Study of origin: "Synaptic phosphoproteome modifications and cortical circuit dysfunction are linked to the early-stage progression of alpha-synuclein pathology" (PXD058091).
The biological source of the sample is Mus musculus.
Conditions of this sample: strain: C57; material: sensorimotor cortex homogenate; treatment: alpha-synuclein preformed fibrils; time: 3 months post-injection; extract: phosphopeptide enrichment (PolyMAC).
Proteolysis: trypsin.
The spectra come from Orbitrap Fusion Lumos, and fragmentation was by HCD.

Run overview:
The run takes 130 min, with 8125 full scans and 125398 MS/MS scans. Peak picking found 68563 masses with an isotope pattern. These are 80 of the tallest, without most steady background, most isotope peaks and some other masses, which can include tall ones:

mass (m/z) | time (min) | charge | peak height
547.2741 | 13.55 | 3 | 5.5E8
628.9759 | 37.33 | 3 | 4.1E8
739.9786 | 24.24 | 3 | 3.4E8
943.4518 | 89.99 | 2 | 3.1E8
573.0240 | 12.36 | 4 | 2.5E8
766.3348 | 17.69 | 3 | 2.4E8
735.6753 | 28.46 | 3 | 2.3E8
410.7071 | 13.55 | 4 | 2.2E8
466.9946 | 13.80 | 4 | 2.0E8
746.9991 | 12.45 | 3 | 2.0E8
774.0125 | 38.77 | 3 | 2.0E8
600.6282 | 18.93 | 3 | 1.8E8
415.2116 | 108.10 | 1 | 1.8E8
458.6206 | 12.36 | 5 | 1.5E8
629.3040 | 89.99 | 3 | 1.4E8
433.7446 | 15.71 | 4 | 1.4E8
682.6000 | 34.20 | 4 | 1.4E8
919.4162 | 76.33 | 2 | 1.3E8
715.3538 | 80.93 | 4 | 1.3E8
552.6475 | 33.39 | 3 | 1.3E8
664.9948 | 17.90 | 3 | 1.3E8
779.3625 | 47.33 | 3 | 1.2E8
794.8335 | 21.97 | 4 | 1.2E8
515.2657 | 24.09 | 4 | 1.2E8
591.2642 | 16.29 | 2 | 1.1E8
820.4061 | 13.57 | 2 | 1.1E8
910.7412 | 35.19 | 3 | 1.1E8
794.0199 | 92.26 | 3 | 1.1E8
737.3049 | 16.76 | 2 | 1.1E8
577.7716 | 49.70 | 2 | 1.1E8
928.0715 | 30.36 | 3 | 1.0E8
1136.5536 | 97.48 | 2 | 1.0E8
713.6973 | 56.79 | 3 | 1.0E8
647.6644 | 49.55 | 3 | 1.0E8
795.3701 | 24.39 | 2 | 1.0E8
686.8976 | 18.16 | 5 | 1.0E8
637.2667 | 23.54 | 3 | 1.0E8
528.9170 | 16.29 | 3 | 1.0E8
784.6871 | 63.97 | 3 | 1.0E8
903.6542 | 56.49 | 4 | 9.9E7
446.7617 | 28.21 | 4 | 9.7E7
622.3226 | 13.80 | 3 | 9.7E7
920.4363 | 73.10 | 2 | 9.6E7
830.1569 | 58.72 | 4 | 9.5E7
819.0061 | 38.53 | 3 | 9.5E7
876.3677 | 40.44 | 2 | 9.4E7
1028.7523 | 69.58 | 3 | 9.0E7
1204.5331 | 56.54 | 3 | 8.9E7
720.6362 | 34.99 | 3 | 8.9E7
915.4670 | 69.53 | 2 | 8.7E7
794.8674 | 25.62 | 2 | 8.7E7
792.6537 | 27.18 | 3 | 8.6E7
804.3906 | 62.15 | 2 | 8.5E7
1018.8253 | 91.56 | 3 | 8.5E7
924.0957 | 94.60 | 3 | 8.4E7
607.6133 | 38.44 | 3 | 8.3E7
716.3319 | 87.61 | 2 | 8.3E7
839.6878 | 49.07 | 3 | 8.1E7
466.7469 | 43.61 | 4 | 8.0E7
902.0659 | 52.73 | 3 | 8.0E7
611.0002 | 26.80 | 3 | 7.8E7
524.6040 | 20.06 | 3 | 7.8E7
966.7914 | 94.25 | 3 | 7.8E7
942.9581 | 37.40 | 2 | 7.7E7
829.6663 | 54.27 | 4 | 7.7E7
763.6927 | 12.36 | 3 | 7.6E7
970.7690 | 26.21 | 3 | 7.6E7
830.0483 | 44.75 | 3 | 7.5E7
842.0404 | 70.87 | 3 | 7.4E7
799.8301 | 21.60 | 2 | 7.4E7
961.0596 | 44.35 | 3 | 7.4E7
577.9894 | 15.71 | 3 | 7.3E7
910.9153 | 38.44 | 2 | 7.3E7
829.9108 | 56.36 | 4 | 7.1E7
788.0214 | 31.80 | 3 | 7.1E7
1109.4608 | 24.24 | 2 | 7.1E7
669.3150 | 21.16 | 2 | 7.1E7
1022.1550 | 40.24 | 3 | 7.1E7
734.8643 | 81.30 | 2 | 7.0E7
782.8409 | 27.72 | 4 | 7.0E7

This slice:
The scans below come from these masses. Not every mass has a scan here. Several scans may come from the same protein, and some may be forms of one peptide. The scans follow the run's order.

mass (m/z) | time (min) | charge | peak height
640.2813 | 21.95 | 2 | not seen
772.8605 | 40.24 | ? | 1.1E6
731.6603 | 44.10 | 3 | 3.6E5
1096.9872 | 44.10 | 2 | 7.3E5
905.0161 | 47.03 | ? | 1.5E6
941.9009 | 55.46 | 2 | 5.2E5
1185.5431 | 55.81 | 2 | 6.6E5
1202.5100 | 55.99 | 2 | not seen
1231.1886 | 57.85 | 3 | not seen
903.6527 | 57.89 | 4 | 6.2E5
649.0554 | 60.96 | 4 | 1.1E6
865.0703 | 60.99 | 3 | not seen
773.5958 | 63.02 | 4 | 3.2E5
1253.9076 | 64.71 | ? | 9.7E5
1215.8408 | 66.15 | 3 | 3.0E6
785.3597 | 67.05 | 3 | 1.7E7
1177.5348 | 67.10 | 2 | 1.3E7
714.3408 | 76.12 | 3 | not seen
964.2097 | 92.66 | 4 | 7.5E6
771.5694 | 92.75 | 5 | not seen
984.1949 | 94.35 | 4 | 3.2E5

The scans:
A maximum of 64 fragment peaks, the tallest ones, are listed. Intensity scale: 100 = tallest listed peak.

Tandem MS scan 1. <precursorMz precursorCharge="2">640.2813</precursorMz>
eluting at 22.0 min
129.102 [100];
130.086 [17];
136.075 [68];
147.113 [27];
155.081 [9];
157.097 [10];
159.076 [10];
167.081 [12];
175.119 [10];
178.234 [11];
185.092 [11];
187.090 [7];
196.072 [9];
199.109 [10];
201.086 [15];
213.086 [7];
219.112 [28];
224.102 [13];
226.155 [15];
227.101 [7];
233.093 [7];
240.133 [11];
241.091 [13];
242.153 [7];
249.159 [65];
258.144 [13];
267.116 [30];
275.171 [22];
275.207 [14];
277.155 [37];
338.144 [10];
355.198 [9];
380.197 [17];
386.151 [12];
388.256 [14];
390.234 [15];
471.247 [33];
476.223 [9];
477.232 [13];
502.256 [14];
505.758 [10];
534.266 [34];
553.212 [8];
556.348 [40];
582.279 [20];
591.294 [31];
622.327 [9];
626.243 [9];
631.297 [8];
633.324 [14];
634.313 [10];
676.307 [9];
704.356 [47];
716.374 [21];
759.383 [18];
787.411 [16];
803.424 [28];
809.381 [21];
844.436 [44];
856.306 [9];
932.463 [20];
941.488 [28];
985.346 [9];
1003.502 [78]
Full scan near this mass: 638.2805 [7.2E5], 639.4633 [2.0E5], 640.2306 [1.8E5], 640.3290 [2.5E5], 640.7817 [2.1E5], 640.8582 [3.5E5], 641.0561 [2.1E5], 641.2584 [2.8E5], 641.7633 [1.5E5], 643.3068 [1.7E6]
Fragment annotation:
ion	m/z
y1 +K	147.113
y3 +GA	275.171
y4 +L	388.256
y6 +PA	556.348
y7 +C[+57.0215]	716.374
y8 +A	787.411
y9 +G	844.436
y10 +P	941.488
y10++	471.247
y1-H2O	129.102
y1-NH3	130.086
y3-NH3	258.144
y11-H3PO4++	505.758
y12-H3PO4++	534.266
b4-H3PO4	241.091
b5-H3PO4	338.144
b8-H3PO4	626.243
p-H3PO4++	591.294
int. PGAC[+57.0215]	386.151
Potential peptides:
  GGGS[+79.9663]PGAC[+57.0215]PALGAK (very high)
Source protein: Reticulon-3 (Rtn3, Q9ES97)

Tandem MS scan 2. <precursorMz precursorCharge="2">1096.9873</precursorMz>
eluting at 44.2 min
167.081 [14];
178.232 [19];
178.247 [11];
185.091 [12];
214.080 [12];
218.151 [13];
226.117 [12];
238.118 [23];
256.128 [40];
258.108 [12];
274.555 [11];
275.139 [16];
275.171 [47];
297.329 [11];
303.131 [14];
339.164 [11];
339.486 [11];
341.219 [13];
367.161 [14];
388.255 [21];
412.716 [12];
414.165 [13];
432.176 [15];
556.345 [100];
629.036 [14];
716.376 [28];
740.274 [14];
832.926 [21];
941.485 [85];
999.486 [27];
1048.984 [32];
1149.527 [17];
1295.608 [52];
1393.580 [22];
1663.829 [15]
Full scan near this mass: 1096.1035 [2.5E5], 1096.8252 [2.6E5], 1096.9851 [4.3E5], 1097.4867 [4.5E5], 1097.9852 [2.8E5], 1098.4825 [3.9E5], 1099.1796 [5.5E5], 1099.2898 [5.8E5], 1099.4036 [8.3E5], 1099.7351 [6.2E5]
Relative to scan 1, the neutral mass is about 913.41 Da heavier. Shared peaks include that scan's y3, y4, y6, y7 and y10.
Fragment annotation:
ion	m/z
y2 +AK	218.151
y3 +G	275.171
y4 +L	388.255
y6 +PA	556.345
y7 +C[+57.0215]	716.376
y10 +PGA	941.485
y16	1393.580
b4	303.131
b5 +E	432.176
y16-H3PO4	1295.608
y20-H3PO4	1663.829
b3-H2O	214.080
b5-H2O	414.165
int. PS-H2O	167.081
int. PS	185.091
int. PGA	226.117
int. PSA-H2O	238.118
int. PSA	256.128
int. GAE	258.108
Potential peptides:
  SSGAEPSALGGGGGS[+79.9663]PGAC[+57.0215]PALGAK (high)
Source protein: Reticulon-3 (Rtn3, Q9ES97)

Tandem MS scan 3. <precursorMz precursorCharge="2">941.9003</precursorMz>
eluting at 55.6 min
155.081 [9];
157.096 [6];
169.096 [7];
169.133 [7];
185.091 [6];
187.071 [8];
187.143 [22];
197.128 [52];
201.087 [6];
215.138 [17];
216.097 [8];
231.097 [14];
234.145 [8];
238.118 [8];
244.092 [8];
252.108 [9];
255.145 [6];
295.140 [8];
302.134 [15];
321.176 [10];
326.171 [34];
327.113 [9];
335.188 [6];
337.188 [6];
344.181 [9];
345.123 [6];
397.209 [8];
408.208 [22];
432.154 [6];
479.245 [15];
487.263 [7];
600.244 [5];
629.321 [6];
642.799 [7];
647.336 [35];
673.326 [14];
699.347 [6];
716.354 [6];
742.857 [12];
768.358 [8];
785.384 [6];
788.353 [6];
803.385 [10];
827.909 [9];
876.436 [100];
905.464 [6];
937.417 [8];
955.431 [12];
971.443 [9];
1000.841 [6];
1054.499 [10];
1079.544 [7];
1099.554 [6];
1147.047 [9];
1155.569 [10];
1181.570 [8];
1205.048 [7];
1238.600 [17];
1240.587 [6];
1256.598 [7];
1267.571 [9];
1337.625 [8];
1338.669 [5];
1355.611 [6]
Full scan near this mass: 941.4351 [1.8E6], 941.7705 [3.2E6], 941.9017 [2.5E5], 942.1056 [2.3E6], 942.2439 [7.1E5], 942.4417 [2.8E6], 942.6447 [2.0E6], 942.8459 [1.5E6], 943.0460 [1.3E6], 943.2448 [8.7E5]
Fragment annotation:
ion	m/z
y3 +STK	335.188
b2 +HN	252.108
Potential peptides:
  HNS[+79.9663]VEC[+57.0215]LDGLDDISTK (low)
Source protein: G protein-activated inward rectifier potassium channel 1 (Kcnj3, P63250), if the peptide is right

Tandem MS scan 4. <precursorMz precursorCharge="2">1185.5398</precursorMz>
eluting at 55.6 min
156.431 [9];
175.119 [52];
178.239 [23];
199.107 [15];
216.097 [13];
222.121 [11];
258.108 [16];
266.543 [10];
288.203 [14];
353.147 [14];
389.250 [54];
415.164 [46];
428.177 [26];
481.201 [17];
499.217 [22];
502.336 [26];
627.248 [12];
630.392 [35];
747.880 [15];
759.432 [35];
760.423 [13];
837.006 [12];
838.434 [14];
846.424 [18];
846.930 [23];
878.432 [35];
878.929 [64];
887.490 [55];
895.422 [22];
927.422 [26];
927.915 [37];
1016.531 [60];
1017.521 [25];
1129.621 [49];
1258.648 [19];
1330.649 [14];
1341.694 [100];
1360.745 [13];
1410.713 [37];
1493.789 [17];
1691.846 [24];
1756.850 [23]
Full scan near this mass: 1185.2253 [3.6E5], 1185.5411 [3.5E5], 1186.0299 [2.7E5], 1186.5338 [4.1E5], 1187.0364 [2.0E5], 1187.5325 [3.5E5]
Fragment annotation:
ion	m/z
y1 +R	175.119
y2 +I	288.203
y3 +T	389.250
y4 +L	502.336
y5 +Q	630.392
y6 +E	759.432
y7 +Q	887.490
y8 +E	1016.531
y9 +L	1129.621
y11 +PD	1341.694
y15++	927.422
y12-H3PO4	1410.713
y15-H3PO4++	878.432
y15-CH4SO++	895.422
b5-H2O	428.177
b6-H2O	499.217
int. PT	199.107
int. TGG	216.097
int. EQ	258.108
y15-H3PO4++ isotope	878.929
y15++ isotope	927.915
Potential peptides:
  ETTGGAPTM[+15.9949]S[+79.9663]PDLEQEQLTIR (high)
Source protein: Reticulon-3 (Rtn3, Q9ES97)

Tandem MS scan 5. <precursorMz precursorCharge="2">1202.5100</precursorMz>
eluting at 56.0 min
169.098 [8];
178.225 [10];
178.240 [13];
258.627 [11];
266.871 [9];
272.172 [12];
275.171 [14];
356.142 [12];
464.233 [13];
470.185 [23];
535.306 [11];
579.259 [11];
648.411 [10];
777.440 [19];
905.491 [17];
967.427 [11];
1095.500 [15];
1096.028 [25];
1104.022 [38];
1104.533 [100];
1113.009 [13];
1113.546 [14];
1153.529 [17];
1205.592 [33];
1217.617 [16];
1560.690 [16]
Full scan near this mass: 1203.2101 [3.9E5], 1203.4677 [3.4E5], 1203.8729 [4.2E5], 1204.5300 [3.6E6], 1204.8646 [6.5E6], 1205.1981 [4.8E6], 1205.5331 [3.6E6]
Fragment annotation:
ion	m/z
y4	464.233
y5 +D	579.259
b4	535.306
b6 +IE	777.440
b8 +GA	905.491
Potential peptides:
  RQLHIEGAS[+79.9663]LELS[+79.9663]DDDTESK at M+1 (high)
Source protein: Myosin-10 (Myh10, Q61879)

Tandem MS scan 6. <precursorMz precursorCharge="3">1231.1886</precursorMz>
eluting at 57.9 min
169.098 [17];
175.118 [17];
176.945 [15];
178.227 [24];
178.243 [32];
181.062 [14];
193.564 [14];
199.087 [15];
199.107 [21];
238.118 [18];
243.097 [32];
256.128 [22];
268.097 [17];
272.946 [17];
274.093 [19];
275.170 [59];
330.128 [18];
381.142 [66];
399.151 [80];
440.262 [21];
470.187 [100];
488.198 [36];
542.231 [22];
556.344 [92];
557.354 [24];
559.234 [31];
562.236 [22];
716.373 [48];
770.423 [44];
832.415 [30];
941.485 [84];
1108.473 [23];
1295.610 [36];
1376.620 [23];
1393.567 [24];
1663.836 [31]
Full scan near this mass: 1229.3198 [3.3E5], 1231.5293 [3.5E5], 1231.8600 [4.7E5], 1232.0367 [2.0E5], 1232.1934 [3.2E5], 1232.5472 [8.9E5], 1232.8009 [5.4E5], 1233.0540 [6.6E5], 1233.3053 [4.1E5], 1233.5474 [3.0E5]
Against scan 2, this peptide measures about 1498.58 Da heavier. The peaks in common include that scan's y3, y6, y7 and y10.
Fragment annotation:
ion	m/z
y3 +GAK	275.170
y6 +PAL	556.344
y7 +C[+57.0215]	716.373
y10 +PGA	941.485
y11 +S[+79.9663]	1108.473
b2 +[+42.0106]-AE	243.097
b3 +S	330.128
b5 +SA	488.198
b6 +A	559.234
y16-H3PO4	1295.610
y20-H3PO4++	832.415
b4-H2O	399.151
b5-H2O	470.187
int. PA	169.098
int. PSA-H2O	238.118
int. PSA	256.128
Potential peptides:
  [+42.0106]-AESSAATQS[+79.9663]PSVSSSSSGAEPSALGGGGGS[+79.9663]PGAC[+57.0215]PALGAK (moderate)
  [+42.0106]-AESSAATQSPS[+79.9663]VSSSSSGAEPSALGGGGGS[+79.9663]PGAC[+57.0215]PALGAK (very low)
Source protein: Reticulon-3 (Rtn3, Q9ES97), if the peptide is right

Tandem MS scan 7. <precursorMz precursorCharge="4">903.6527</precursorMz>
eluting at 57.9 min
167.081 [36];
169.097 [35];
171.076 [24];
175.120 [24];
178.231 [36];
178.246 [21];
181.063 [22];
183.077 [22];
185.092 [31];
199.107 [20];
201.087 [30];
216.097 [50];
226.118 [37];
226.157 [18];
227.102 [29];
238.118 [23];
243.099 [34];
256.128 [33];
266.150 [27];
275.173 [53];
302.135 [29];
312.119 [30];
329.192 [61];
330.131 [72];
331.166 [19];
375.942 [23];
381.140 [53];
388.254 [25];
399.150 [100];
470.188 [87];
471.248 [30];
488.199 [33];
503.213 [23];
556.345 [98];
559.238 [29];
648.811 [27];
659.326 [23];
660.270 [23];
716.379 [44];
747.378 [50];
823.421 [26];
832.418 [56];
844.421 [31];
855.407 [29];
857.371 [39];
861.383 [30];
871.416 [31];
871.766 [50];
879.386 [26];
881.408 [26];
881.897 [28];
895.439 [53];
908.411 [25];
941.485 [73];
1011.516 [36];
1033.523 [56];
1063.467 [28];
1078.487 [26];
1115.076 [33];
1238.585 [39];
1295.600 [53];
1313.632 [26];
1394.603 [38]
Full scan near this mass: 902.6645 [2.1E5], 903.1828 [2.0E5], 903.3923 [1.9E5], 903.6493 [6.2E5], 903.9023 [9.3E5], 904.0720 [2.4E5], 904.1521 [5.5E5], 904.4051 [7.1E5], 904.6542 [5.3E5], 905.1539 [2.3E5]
Fragment annotation:
ion	m/z
y3 +GAK	275.173
y4 +L	388.254
y6 +PA	556.345
y7 +C[+57.0215]	716.379
y10 +PGA	941.485
y10++	471.248
y20++	881.408
b2 +[+42.0106]-AE	243.099
b3 +S	330.131
b5 +SA	488.199
b6 +A	559.238
y15-H3PO4	1238.585
y15-NH3++	660.270
y16-H3PO4	1295.600
y20-H3PO4++	832.418
b3-H2O	312.119
b4-H2O	399.150
b5-H2O	470.188
b9-H2O	857.371
a3	302.135
int. SP-H2O	167.081
int. PA	169.097
int. AE-H2O	183.077
int. SP	185.092
int. EP-CO	199.107
int. AE	201.087
int. QS	216.097
int. PGA	226.118
int. EP	227.102
int. PSA-H2O	238.118
int. PSA	256.128
Potential peptides:
  [+42.0106]-AESSAATQSPSVSSSSSGAEPSALGGGGGS[+79.9663]PGAC[+57.0215]PALGAK (low)
  [+42.0106]-AESSAATQSPSVSSSSSGAEPS[+79.9663]ALGGGGGSPGAC[+57.0215]PALGAK (very low)
  [+42.0106]-AESSAATQS[+79.9663]PSVSSSSSGAEPSALGGGGGSPGAC[+57.0215]PALGAK (very low)
Source protein: Reticulon-3 (Rtn3, Q9ES97)

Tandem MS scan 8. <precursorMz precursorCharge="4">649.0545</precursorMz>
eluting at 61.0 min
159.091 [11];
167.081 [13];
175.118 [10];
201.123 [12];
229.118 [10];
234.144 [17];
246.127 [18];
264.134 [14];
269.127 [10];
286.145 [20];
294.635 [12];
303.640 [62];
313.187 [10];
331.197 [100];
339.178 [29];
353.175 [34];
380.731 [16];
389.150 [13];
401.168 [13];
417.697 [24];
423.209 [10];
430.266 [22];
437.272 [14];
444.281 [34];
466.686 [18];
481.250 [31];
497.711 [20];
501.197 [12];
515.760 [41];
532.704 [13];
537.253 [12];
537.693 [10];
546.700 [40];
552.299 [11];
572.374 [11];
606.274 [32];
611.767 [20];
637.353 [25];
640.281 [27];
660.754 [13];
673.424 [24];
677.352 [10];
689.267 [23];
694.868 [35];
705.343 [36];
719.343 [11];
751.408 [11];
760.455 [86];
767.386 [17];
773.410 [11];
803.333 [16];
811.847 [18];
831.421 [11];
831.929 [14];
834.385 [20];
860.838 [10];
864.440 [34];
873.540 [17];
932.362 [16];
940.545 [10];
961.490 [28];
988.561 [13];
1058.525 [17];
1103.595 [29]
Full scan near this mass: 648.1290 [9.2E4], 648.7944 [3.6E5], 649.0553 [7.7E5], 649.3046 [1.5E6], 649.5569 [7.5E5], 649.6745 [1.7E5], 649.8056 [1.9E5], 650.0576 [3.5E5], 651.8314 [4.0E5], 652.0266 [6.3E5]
Fragment annotation:
ion	m/z
y2 +SK	234.144
y3 +P	331.197
y4 +L	444.281
y5 +K	572.374
y6 +T	673.424
y7 +S	760.455
y7++	380.731
y8 +I	873.540
y8++	437.272
y9 +D	988.561
y10 +D	1103.595
y10++	552.299
y12++ +GL	637.353
y13++ +D	694.868
y14++ +L	751.408
y15++ +C[+57.0215]	831.421
b3 +ERH	423.209
b4 +N	537.253
b4++	269.127
b7 +S[+79.9663]VE	932.362
b7++	466.686
b8++ +C[+57.0215]	546.700
b10++ +LD	660.754
b11++ +G	689.267
b14++ +LDD	860.838
y3-H2O	313.187
b5-H3PO4	606.274
b5-H3PO4++	303.640
b6-H3PO4	705.343
b6-H3PO4++	353.175
b7-H3PO4	834.385
b7-H3PO4++	417.697
b8-H3PO4++	497.711
b8-H2O++	537.693
b10-H3PO4++	611.767
b11-H3PO4++	640.281
b14-H3PO4++	811.847
int. IS	201.123
int. VE	229.118
int. VEC[+57.0215]	389.150
int. DGLD	401.168
int. ISTK	430.266
y15++ isotope	831.929
Potential peptides:
  ERHNS[+79.9663]VEC[+57.0215]LDGLDDISTKLPSK (very high)
Source protein: G protein-activated inward rectifier potassium channel 1 (Kcnj3, P63250)

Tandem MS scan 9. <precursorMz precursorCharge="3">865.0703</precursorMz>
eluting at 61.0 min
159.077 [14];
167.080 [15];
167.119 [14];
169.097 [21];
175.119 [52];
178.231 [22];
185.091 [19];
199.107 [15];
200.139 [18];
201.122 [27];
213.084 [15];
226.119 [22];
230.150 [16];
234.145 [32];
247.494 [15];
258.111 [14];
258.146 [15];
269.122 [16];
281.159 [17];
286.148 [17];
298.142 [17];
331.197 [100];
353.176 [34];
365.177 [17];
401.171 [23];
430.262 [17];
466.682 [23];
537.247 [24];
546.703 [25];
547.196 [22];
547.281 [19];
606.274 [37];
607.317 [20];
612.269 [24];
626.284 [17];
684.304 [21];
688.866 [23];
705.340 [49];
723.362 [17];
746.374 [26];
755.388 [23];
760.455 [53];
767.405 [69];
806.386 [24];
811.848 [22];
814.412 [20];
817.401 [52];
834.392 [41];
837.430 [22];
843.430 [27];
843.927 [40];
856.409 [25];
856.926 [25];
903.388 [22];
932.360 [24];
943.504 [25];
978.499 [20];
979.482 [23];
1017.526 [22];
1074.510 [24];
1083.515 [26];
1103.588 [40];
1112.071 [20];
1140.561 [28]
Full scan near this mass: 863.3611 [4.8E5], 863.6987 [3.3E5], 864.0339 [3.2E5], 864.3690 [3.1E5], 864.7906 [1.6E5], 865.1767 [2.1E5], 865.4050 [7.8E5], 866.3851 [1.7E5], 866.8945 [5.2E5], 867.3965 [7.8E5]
Same neutral mass as scan 8, at another charge and at about the same time. Shared peaks include scan 8's b4, b7, b7++, b8++, y2, y3, y7 and y10.
Fragment annotation:
ion	m/z
y2 +SK	234.145
y3 +P	331.197
y7	760.455
y10 +DDI	1103.588
b2 +ER	286.148
b4 +HN	537.247
b7 +S[+79.9663]VE	932.360
b7++	466.682
b8++ +C[+57.0215]	546.703
b2-NH3	269.122
b5-H3PO4	606.274
b6-H3PO4	705.340
b6-H3PO4++	353.176
b7-H3PO4	834.392
b14-H3PO4++	811.848
int. ISTK	430.262
Potential peptides:
  ERHNS[+79.9663]VEC[+57.0215]LDGLDDISTKLPSK (very high)
Source protein: G protein-activated inward rectifier potassium channel 1 (Kcnj3, P63250)

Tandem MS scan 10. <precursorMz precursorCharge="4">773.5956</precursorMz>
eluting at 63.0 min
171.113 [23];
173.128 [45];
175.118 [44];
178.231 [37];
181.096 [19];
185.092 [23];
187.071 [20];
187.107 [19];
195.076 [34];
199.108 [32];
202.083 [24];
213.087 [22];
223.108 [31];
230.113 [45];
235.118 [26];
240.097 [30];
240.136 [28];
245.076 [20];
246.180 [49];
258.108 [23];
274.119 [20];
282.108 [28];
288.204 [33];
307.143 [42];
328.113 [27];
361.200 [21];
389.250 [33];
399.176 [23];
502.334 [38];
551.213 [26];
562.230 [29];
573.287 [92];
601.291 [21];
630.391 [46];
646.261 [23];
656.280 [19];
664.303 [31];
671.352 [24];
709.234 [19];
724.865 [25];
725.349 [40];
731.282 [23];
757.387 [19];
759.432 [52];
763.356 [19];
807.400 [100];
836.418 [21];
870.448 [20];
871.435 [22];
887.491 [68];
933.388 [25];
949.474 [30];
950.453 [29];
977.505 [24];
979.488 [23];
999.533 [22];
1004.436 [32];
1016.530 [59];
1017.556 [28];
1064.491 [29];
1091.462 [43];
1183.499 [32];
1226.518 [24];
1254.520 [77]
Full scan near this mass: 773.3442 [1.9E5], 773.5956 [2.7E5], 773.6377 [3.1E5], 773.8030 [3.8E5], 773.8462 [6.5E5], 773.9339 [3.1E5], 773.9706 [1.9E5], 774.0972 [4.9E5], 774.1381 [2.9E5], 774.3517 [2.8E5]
Against scan 4, this peptide measures about 721.29 Da heavier. Shared peaks include scan 4's y1, y2, y3, y4, y5, y6, y7 and y8.
Fragment annotation:
ion	m/z
y1 +R	175.118
y2 +I	288.204
y3 +T	389.250
y4 +L	502.334
y5 +Q	630.391
y6 +E	759.432
y7 +Q	887.491
y8 +E	1016.530
y11++ +PDL	671.352
b12	1254.520
a2	223.108
a12	1226.518
Potential peptides:
  YSEDSRETTGGAPTMS[+79.9663]PDLEQEQLTIR (moderate)
  YSEDSRETTGGAPT[+79.9663]MSPDLEQEQLTIR (very low)
Source protein: Reticulon-3 (Rtn3, Q9ES97)

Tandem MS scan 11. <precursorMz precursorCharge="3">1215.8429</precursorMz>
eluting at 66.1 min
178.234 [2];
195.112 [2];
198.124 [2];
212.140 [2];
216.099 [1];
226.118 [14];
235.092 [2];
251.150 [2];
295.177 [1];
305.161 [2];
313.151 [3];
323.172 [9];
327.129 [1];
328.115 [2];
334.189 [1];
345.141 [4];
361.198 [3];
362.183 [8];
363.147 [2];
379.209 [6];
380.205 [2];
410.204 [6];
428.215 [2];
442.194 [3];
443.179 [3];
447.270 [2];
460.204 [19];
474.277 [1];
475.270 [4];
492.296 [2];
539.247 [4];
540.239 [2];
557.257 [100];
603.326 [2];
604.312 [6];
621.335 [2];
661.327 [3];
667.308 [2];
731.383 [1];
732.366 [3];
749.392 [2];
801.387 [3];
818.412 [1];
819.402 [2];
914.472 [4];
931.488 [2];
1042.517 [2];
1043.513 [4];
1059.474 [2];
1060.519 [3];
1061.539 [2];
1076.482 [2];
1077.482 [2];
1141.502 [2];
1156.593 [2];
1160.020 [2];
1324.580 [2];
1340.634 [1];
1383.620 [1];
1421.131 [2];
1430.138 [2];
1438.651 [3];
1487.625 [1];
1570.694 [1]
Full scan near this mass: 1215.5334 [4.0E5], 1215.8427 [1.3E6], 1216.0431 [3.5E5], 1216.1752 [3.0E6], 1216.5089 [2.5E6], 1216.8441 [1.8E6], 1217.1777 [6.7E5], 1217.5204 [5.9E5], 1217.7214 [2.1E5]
Fragment annotation:
ion	m/z
y2 +SE	235.092
y3 +Q	363.147
y4 +P	460.204
y5 +P	557.257
b3 +QLH	379.209
b4 +I	492.296
b5 +E	621.335
b7 +GA	749.392
y3-H2O	345.141
y4-H2O	442.194
y4-NH3	443.179
y5-H2O	539.247
y6-H2O	667.308
b3-H2O	361.198
b3-NH3	362.183
b4-H2O	474.277
b4-NH3	475.270
b5-H2O	603.326
b5-NH3	604.312
b6-NH3	661.327
b7-H2O	731.383
b7-NH3	732.366
b8-H3PO4	818.412
b10-NH3	1141.502
b12-H3PO4	1340.634
b14-H3PO4	1570.694
int. PP	195.112
int. QP-CO	198.124
int. QS	216.099
int. QP	226.118
int. LH	251.150
int. PQS	313.151
int. QPP	323.172
int. PPQS	410.204
Potential peptides:
  QLHIEGAS[+79.9663]LELS[+79.9663]DDDTESKTSDVNDTQPPQSE (very low)
  QLHIEGASLELS[+79.9663]DDDTESKTS[+79.9663]DVNDTQPPQSE (very low)
  QLHIEGASLELS[+79.9663]DDDTES[+79.9663]KTSDVNDTQPPQSE (very low)
  QLHIEGASLELSDDDTES[+79.9663]KTS[+79.9663]DVNDTQPPQSE (very low)
Source protein: Myosin-10 (Myh10, Q61879), if the peptide is right

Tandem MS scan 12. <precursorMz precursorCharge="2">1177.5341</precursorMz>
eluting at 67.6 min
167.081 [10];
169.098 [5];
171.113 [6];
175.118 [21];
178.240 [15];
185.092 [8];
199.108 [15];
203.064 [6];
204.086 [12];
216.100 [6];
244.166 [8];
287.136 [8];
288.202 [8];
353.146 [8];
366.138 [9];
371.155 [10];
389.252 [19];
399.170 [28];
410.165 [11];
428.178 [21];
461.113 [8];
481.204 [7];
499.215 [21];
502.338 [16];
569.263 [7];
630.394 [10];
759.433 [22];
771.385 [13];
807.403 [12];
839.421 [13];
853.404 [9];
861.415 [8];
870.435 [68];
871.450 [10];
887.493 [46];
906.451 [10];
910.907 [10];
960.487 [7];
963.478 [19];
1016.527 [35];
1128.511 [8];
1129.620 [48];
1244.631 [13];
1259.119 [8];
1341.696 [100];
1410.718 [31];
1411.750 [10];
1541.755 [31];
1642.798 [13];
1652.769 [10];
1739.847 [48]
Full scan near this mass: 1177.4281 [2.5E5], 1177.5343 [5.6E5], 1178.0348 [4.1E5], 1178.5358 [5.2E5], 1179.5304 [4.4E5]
Relative to scan 4, this peptide measures about 16.01 Da lighter. Shared peaks include scan 4's y3, y4, y5, y6, y7, y8, y9 and y11.
Fragment annotation:
ion	m/z
y1 +R	175.118
y2 +I	288.202
y3 +T	389.252
y4 +L	502.338
y5 +Q	630.394
y6 +E	759.433
y7 +Q	887.493
y8 +E	1016.527
y9 +L	1129.620
y10 +D	1244.631
y11 +P	1341.696
y12-H3PO4	1410.718
y13-H3PO4	1541.755
y13-H3PO4++	771.385
y14-H3PO4	1642.798
y15-H3PO4	1739.847
y15-H3PO4++	870.435
y15-NH3++	910.907
b4-H2O	371.155
b5-H2O	428.178
b6-H2O	499.215
int. AP	169.098
int. PT-CO	171.113
int. PT	199.108
int. TGGA	287.136
Potential peptides:
  ETTGGAPTMS[+79.9663]PDLEQEQLTIR (very high)
Source protein: Reticulon-3 (Rtn3, Q9ES97)

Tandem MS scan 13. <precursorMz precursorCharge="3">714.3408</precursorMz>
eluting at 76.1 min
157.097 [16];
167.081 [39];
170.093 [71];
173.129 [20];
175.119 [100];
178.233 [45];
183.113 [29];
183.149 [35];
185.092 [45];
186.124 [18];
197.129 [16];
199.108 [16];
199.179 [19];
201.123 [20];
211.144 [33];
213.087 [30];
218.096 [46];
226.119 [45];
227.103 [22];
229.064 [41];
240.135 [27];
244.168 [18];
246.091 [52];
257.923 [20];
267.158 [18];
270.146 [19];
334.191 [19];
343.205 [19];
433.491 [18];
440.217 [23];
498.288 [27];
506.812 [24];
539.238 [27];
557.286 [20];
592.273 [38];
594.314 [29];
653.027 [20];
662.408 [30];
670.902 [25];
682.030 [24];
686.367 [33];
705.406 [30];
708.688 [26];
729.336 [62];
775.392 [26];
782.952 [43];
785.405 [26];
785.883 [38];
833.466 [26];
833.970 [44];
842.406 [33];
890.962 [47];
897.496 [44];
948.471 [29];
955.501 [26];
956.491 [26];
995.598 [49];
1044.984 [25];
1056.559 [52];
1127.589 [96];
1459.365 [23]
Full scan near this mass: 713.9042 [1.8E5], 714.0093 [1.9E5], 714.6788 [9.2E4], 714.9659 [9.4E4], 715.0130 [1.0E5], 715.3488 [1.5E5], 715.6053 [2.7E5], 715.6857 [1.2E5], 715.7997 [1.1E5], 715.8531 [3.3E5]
Fragment annotation:
ion	m/z
y1 +R	175.119
y5	592.273
y6 +H	729.336
y7 +L	842.406
y8 +L	955.501
y9 +T	1056.559
y10 +A	1127.589
y14++	785.883
y16++ +PL	890.962
y17++ +D	948.471
b2 +NM	246.091
b2-NH3	229.064
a2	218.096
int. DPLN	440.217
Potential peptides:
  NMDPLNDN[+0.9840]VATLLHQSSDR (low)
  NMDPLN[+0.9840]DNVATLLHQSSDR (low)
Source protein: Myosin-10 (Myh10, Q61879)

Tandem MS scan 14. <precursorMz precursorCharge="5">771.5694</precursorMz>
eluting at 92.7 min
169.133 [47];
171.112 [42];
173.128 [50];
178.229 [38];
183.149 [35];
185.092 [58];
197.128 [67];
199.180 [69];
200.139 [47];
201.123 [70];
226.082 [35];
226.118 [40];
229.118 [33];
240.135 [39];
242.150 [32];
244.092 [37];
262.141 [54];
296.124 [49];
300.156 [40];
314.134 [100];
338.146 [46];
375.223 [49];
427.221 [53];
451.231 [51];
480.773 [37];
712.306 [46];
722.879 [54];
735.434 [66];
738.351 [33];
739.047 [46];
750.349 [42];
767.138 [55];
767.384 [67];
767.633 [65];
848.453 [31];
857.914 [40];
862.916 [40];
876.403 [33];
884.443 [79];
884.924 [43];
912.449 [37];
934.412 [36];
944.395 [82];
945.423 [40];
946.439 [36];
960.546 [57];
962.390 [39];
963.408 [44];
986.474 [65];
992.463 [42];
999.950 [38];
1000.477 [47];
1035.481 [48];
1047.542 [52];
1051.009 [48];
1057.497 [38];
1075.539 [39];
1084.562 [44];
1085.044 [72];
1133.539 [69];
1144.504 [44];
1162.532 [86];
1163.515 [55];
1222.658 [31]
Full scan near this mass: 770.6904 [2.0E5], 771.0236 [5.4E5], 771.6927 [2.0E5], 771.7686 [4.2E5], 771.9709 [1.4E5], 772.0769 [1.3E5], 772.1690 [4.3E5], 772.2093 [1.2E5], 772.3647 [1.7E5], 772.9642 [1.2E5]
Fragment annotation:
ion	m/z
y2 +DK	262.141
y3 +I	375.223
y8	960.546
y8++	480.773
y17++	999.950
y18++ +A	1035.481
y20++ +PV	1133.539
b3 +AEH	338.146
b4 +I	451.231
b4++	226.118
b6 +C[+57.0215]T	712.306
b8 +YS	962.390
b10 +LS	1162.532
y15-H3PO4++	857.914
y20-H3PO4++	1084.562
b8-H2O	944.395
b9-H2O	1057.497
b10-H2O	1144.504
a8	934.412
int. PSE-H2O	296.124
int. PSE	314.134
int. PSEL	427.221
Potential peptides:
  AEHIC[+57.0215]TYSLSPSELPVASVEKDS[+79.9663]PESPFEVIIDK (low)
  AEHIC[+57.0215]TYSLSPSELPVASVEKDSPES[+79.9663]PFEVIIDK (very low)
  AEHIC[+57.0215]TYSLSPSELPVAS[+79.9663]VEKDSPESPFEVIIDK (very low)
Source protein: Reticulon-3 (Rtn3, Q9ES97)

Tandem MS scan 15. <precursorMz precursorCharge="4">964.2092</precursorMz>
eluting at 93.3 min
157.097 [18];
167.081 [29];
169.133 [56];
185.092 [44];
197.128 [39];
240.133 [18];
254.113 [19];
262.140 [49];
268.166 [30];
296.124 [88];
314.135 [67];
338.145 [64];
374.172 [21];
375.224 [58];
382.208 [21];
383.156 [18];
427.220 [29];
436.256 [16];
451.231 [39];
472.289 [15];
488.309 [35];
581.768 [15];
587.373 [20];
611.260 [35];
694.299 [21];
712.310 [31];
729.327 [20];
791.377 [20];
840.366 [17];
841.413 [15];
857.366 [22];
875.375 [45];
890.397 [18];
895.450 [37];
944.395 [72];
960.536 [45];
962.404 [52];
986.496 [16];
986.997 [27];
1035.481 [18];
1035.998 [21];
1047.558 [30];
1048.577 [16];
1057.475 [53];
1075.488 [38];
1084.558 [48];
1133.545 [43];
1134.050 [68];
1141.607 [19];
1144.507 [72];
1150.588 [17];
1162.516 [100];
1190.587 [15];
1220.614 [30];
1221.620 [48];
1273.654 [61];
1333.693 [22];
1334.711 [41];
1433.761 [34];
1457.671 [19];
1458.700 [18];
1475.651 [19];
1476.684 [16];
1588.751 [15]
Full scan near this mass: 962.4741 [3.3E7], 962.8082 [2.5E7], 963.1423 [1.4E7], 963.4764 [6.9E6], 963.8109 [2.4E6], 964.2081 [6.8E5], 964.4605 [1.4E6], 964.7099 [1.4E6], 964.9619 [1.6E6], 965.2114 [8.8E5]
Fragment annotation:
ion	m/z
y2 +DK	262.140
y3 +I	375.224
y4 +I	488.309
y5 +V	587.373
y8 +PFE	960.536
y9 +S	1047.558
y11 +PE	1273.654
y18++	1035.481
y20++ +PV	1133.545
b3 +AEH	338.145
b4 +I	451.231
b5 +C[+57.0215]	611.260
b6 +T	712.310
b7 +Y	875.375
b8 +S	962.404
b9 +L	1075.488
b10 +S	1162.516
b10++	581.768
b13 +PSE	1475.651
b14 +L	1588.751
y18-H3PO4++	986.496
y20-H3PO4++	1084.558
b6-H2O	694.299
b7-H2O	857.366
b8-H2O	944.395
b9-H2O	1057.475
b10-H2O	1144.507
b13-H2O++	729.327
int. SP-CO	157.097
int. SP-H2O	167.081
int. PV-CO	169.133
int. SP	185.092
int. PV	197.128
int. PVA	268.166
int. PSE-H2O	296.124
int. PSE	314.135
int. PFE	374.172
int. PSEL	427.220
y18-H3PO4++ isotope	986.997
y20++ isotope	1134.050
Potential peptides:
  AEHIC[+57.0215]TYSLSPSELPVASVEKDS[+79.9663]PESPFEVIIDK (moderate)
  AEHIC[+57.0215]TYSLSPSELPVAS[+79.9663]VEKDSPESPFEVIIDK (very low)
Source protein: Reticulon-3 (Rtn3, Q9ES97)

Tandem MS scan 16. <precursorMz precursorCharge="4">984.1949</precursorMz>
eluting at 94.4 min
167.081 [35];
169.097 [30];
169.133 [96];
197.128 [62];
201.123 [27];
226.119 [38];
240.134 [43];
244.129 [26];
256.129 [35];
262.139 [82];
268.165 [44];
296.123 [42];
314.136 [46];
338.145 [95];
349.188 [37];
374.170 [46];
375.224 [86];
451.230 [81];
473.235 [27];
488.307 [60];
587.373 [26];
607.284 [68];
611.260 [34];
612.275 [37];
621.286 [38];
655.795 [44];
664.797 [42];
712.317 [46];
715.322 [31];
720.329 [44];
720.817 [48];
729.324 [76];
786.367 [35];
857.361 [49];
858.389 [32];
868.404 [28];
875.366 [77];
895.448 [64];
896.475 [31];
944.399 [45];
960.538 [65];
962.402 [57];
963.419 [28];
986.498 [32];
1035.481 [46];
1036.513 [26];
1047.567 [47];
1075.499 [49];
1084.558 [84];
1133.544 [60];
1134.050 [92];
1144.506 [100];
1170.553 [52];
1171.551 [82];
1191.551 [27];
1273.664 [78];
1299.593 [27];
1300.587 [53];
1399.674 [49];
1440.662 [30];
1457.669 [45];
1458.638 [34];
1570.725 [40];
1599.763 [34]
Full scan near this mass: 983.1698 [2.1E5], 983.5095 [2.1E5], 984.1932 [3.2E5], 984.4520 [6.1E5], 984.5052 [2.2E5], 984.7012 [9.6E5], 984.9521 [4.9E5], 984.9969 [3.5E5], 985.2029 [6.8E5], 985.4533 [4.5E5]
Fragment annotation:
ion	m/z
y2 +DK	262.139
y3 +I	375.224
y4 +I	488.307
y5 +V	587.373
y8 +PFE	960.538
y9 +S	1047.567
y11 +PE	1273.664
y12 +S[+79.9663]	1440.662
y18++	1035.481
y20++ +PV	1133.544
b3 +AEH	338.145
b4 +I	451.230
b4++	226.119
b5 +C[+57.0215]	611.260
b7 +TY	875.366
b8 +S	962.402
y2-H2O	244.129
y18-H3PO4++	986.498
y20-H3PO4++	1084.558
b7-H2O	857.361
b8-H2O	944.399
b10-H3PO4	1144.506
b11-H3PO4++	621.286
b12-H3PO4++	664.797
b13-H3PO4++	729.324
b14-H3PO4	1570.725
int. PV-CO	169.133
int. PV	197.128
int. SL	201.123
int. PVA	268.165
int. PSE-H2O	296.123
int. PSE	314.136
int. PFE	374.170
int. PFEV	473.235
y20++ isotope	1134.050
Potential peptides:
  AEHIC[+57.0215]TYSLS[+79.9663]PSELPVASVEKDS[+79.9663]PESPFEVIIDK (moderate)
  AEHIC[+57.0215]TYSLS[+79.9663]PSELPVAS[+79.9663]VEKDSPESPFEVIIDK (very low)
Source protein: Reticulon-3 (Rtn3, Q9ES97)

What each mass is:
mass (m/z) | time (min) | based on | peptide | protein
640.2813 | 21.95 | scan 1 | GGGS[+79.9663]PGAC[+57.0215]PALGAK | Rtn3
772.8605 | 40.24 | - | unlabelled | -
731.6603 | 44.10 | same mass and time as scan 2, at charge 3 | SSGAEPSALGGGGGS[+79.9663]PGAC[+57.0215]PALGAK | Rtn3
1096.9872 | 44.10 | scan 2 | SSGAEPSALGGGGGS[+79.9663]PGAC[+57.0215]PALGAK | Rtn3
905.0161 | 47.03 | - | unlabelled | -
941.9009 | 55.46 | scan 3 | HNS[+79.9663]VEC[+57.0215]LDGLDDISTK (uncertain) | Kcnj3, if the peptide is right
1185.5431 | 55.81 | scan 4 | ETTGGAPTM[+15.9949]S[+79.9663]PDLEQEQLTIR | Rtn3
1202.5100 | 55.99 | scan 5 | RQLHIEGAS[+79.9663]LELS[+79.9663]DDDTESK at M+1 | Myh10
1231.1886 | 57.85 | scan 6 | [+42.0106]-AESSAATQS[+79.9663]PSVSSSSSGAEPSALGGGGGS[+79.9663]PGAC[+57.0215]PALGAK (uncertain) | Rtn3, if the peptide is right
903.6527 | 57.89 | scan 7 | [+42.0106]-AESSAATQSPSVSSSSSGAEPSALGGGGGS[+79.9663]PGAC[+57.0215]PALGAK (site uncertain) | Rtn3
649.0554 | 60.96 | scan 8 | ERHNS[+79.9663]VEC[+57.0215]LDGLDDISTKLPSK | Kcnj3
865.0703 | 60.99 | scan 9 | ERHNS[+79.9663]VEC[+57.0215]LDGLDDISTKLPSK | Kcnj3
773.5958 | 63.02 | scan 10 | YSEDSRETTGGAPTMS[+79.9663]PDLEQEQLTIR (site uncertain) | Rtn3
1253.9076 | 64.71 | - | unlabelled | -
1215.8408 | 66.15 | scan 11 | QLHIEGAS[+79.9663]LELS[+79.9663]DDDTESKTSDVNDTQPPQSE (only a guess) | Myh10, if the peptide is right
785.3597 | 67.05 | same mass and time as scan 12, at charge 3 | ETTGGAPTMS[+79.9663]PDLEQEQLTIR | Rtn3
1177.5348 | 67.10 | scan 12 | ETTGGAPTMS[+79.9663]PDLEQEQLTIR | Rtn3
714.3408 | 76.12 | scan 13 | NMDPLNDN[+0.9840]VATLLHQSSDR (site uncertain) | Myh10
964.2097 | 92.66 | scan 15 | AEHIC[+57.0215]TYSLSPSELPVASVEKDS[+79.9663]PESPFEVIIDK (site uncertain) | Rtn3
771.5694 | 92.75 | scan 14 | AEHIC[+57.0215]TYSLSPSELPVASVEKDS[+79.9663]PESPFEVIIDK (site uncertain) | Rtn3
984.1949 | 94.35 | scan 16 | AEHIC[+57.0215]TYSLS[+79.9663]PSELPVASVEKDS[+79.9663]PESPFEVIIDK (site uncertain) | Rtn3

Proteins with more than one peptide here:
- Scans 1, 2, 4, 7, 10, 12, 14, 15 and 16: 6 peptides of Reticulon-3 (Rtn3, Q9ES97). These scans cover residues 2-41, 208-241 and 658-684 of its 964 residues. Scan 6 may belong here too.
- Scans 5 and 13: 2 peptides of Myosin-10 (Myh10, Q61879). These scans cover residues 595-613 and 1944-1963 of its 1976 residues. Scan 11 may belong here too.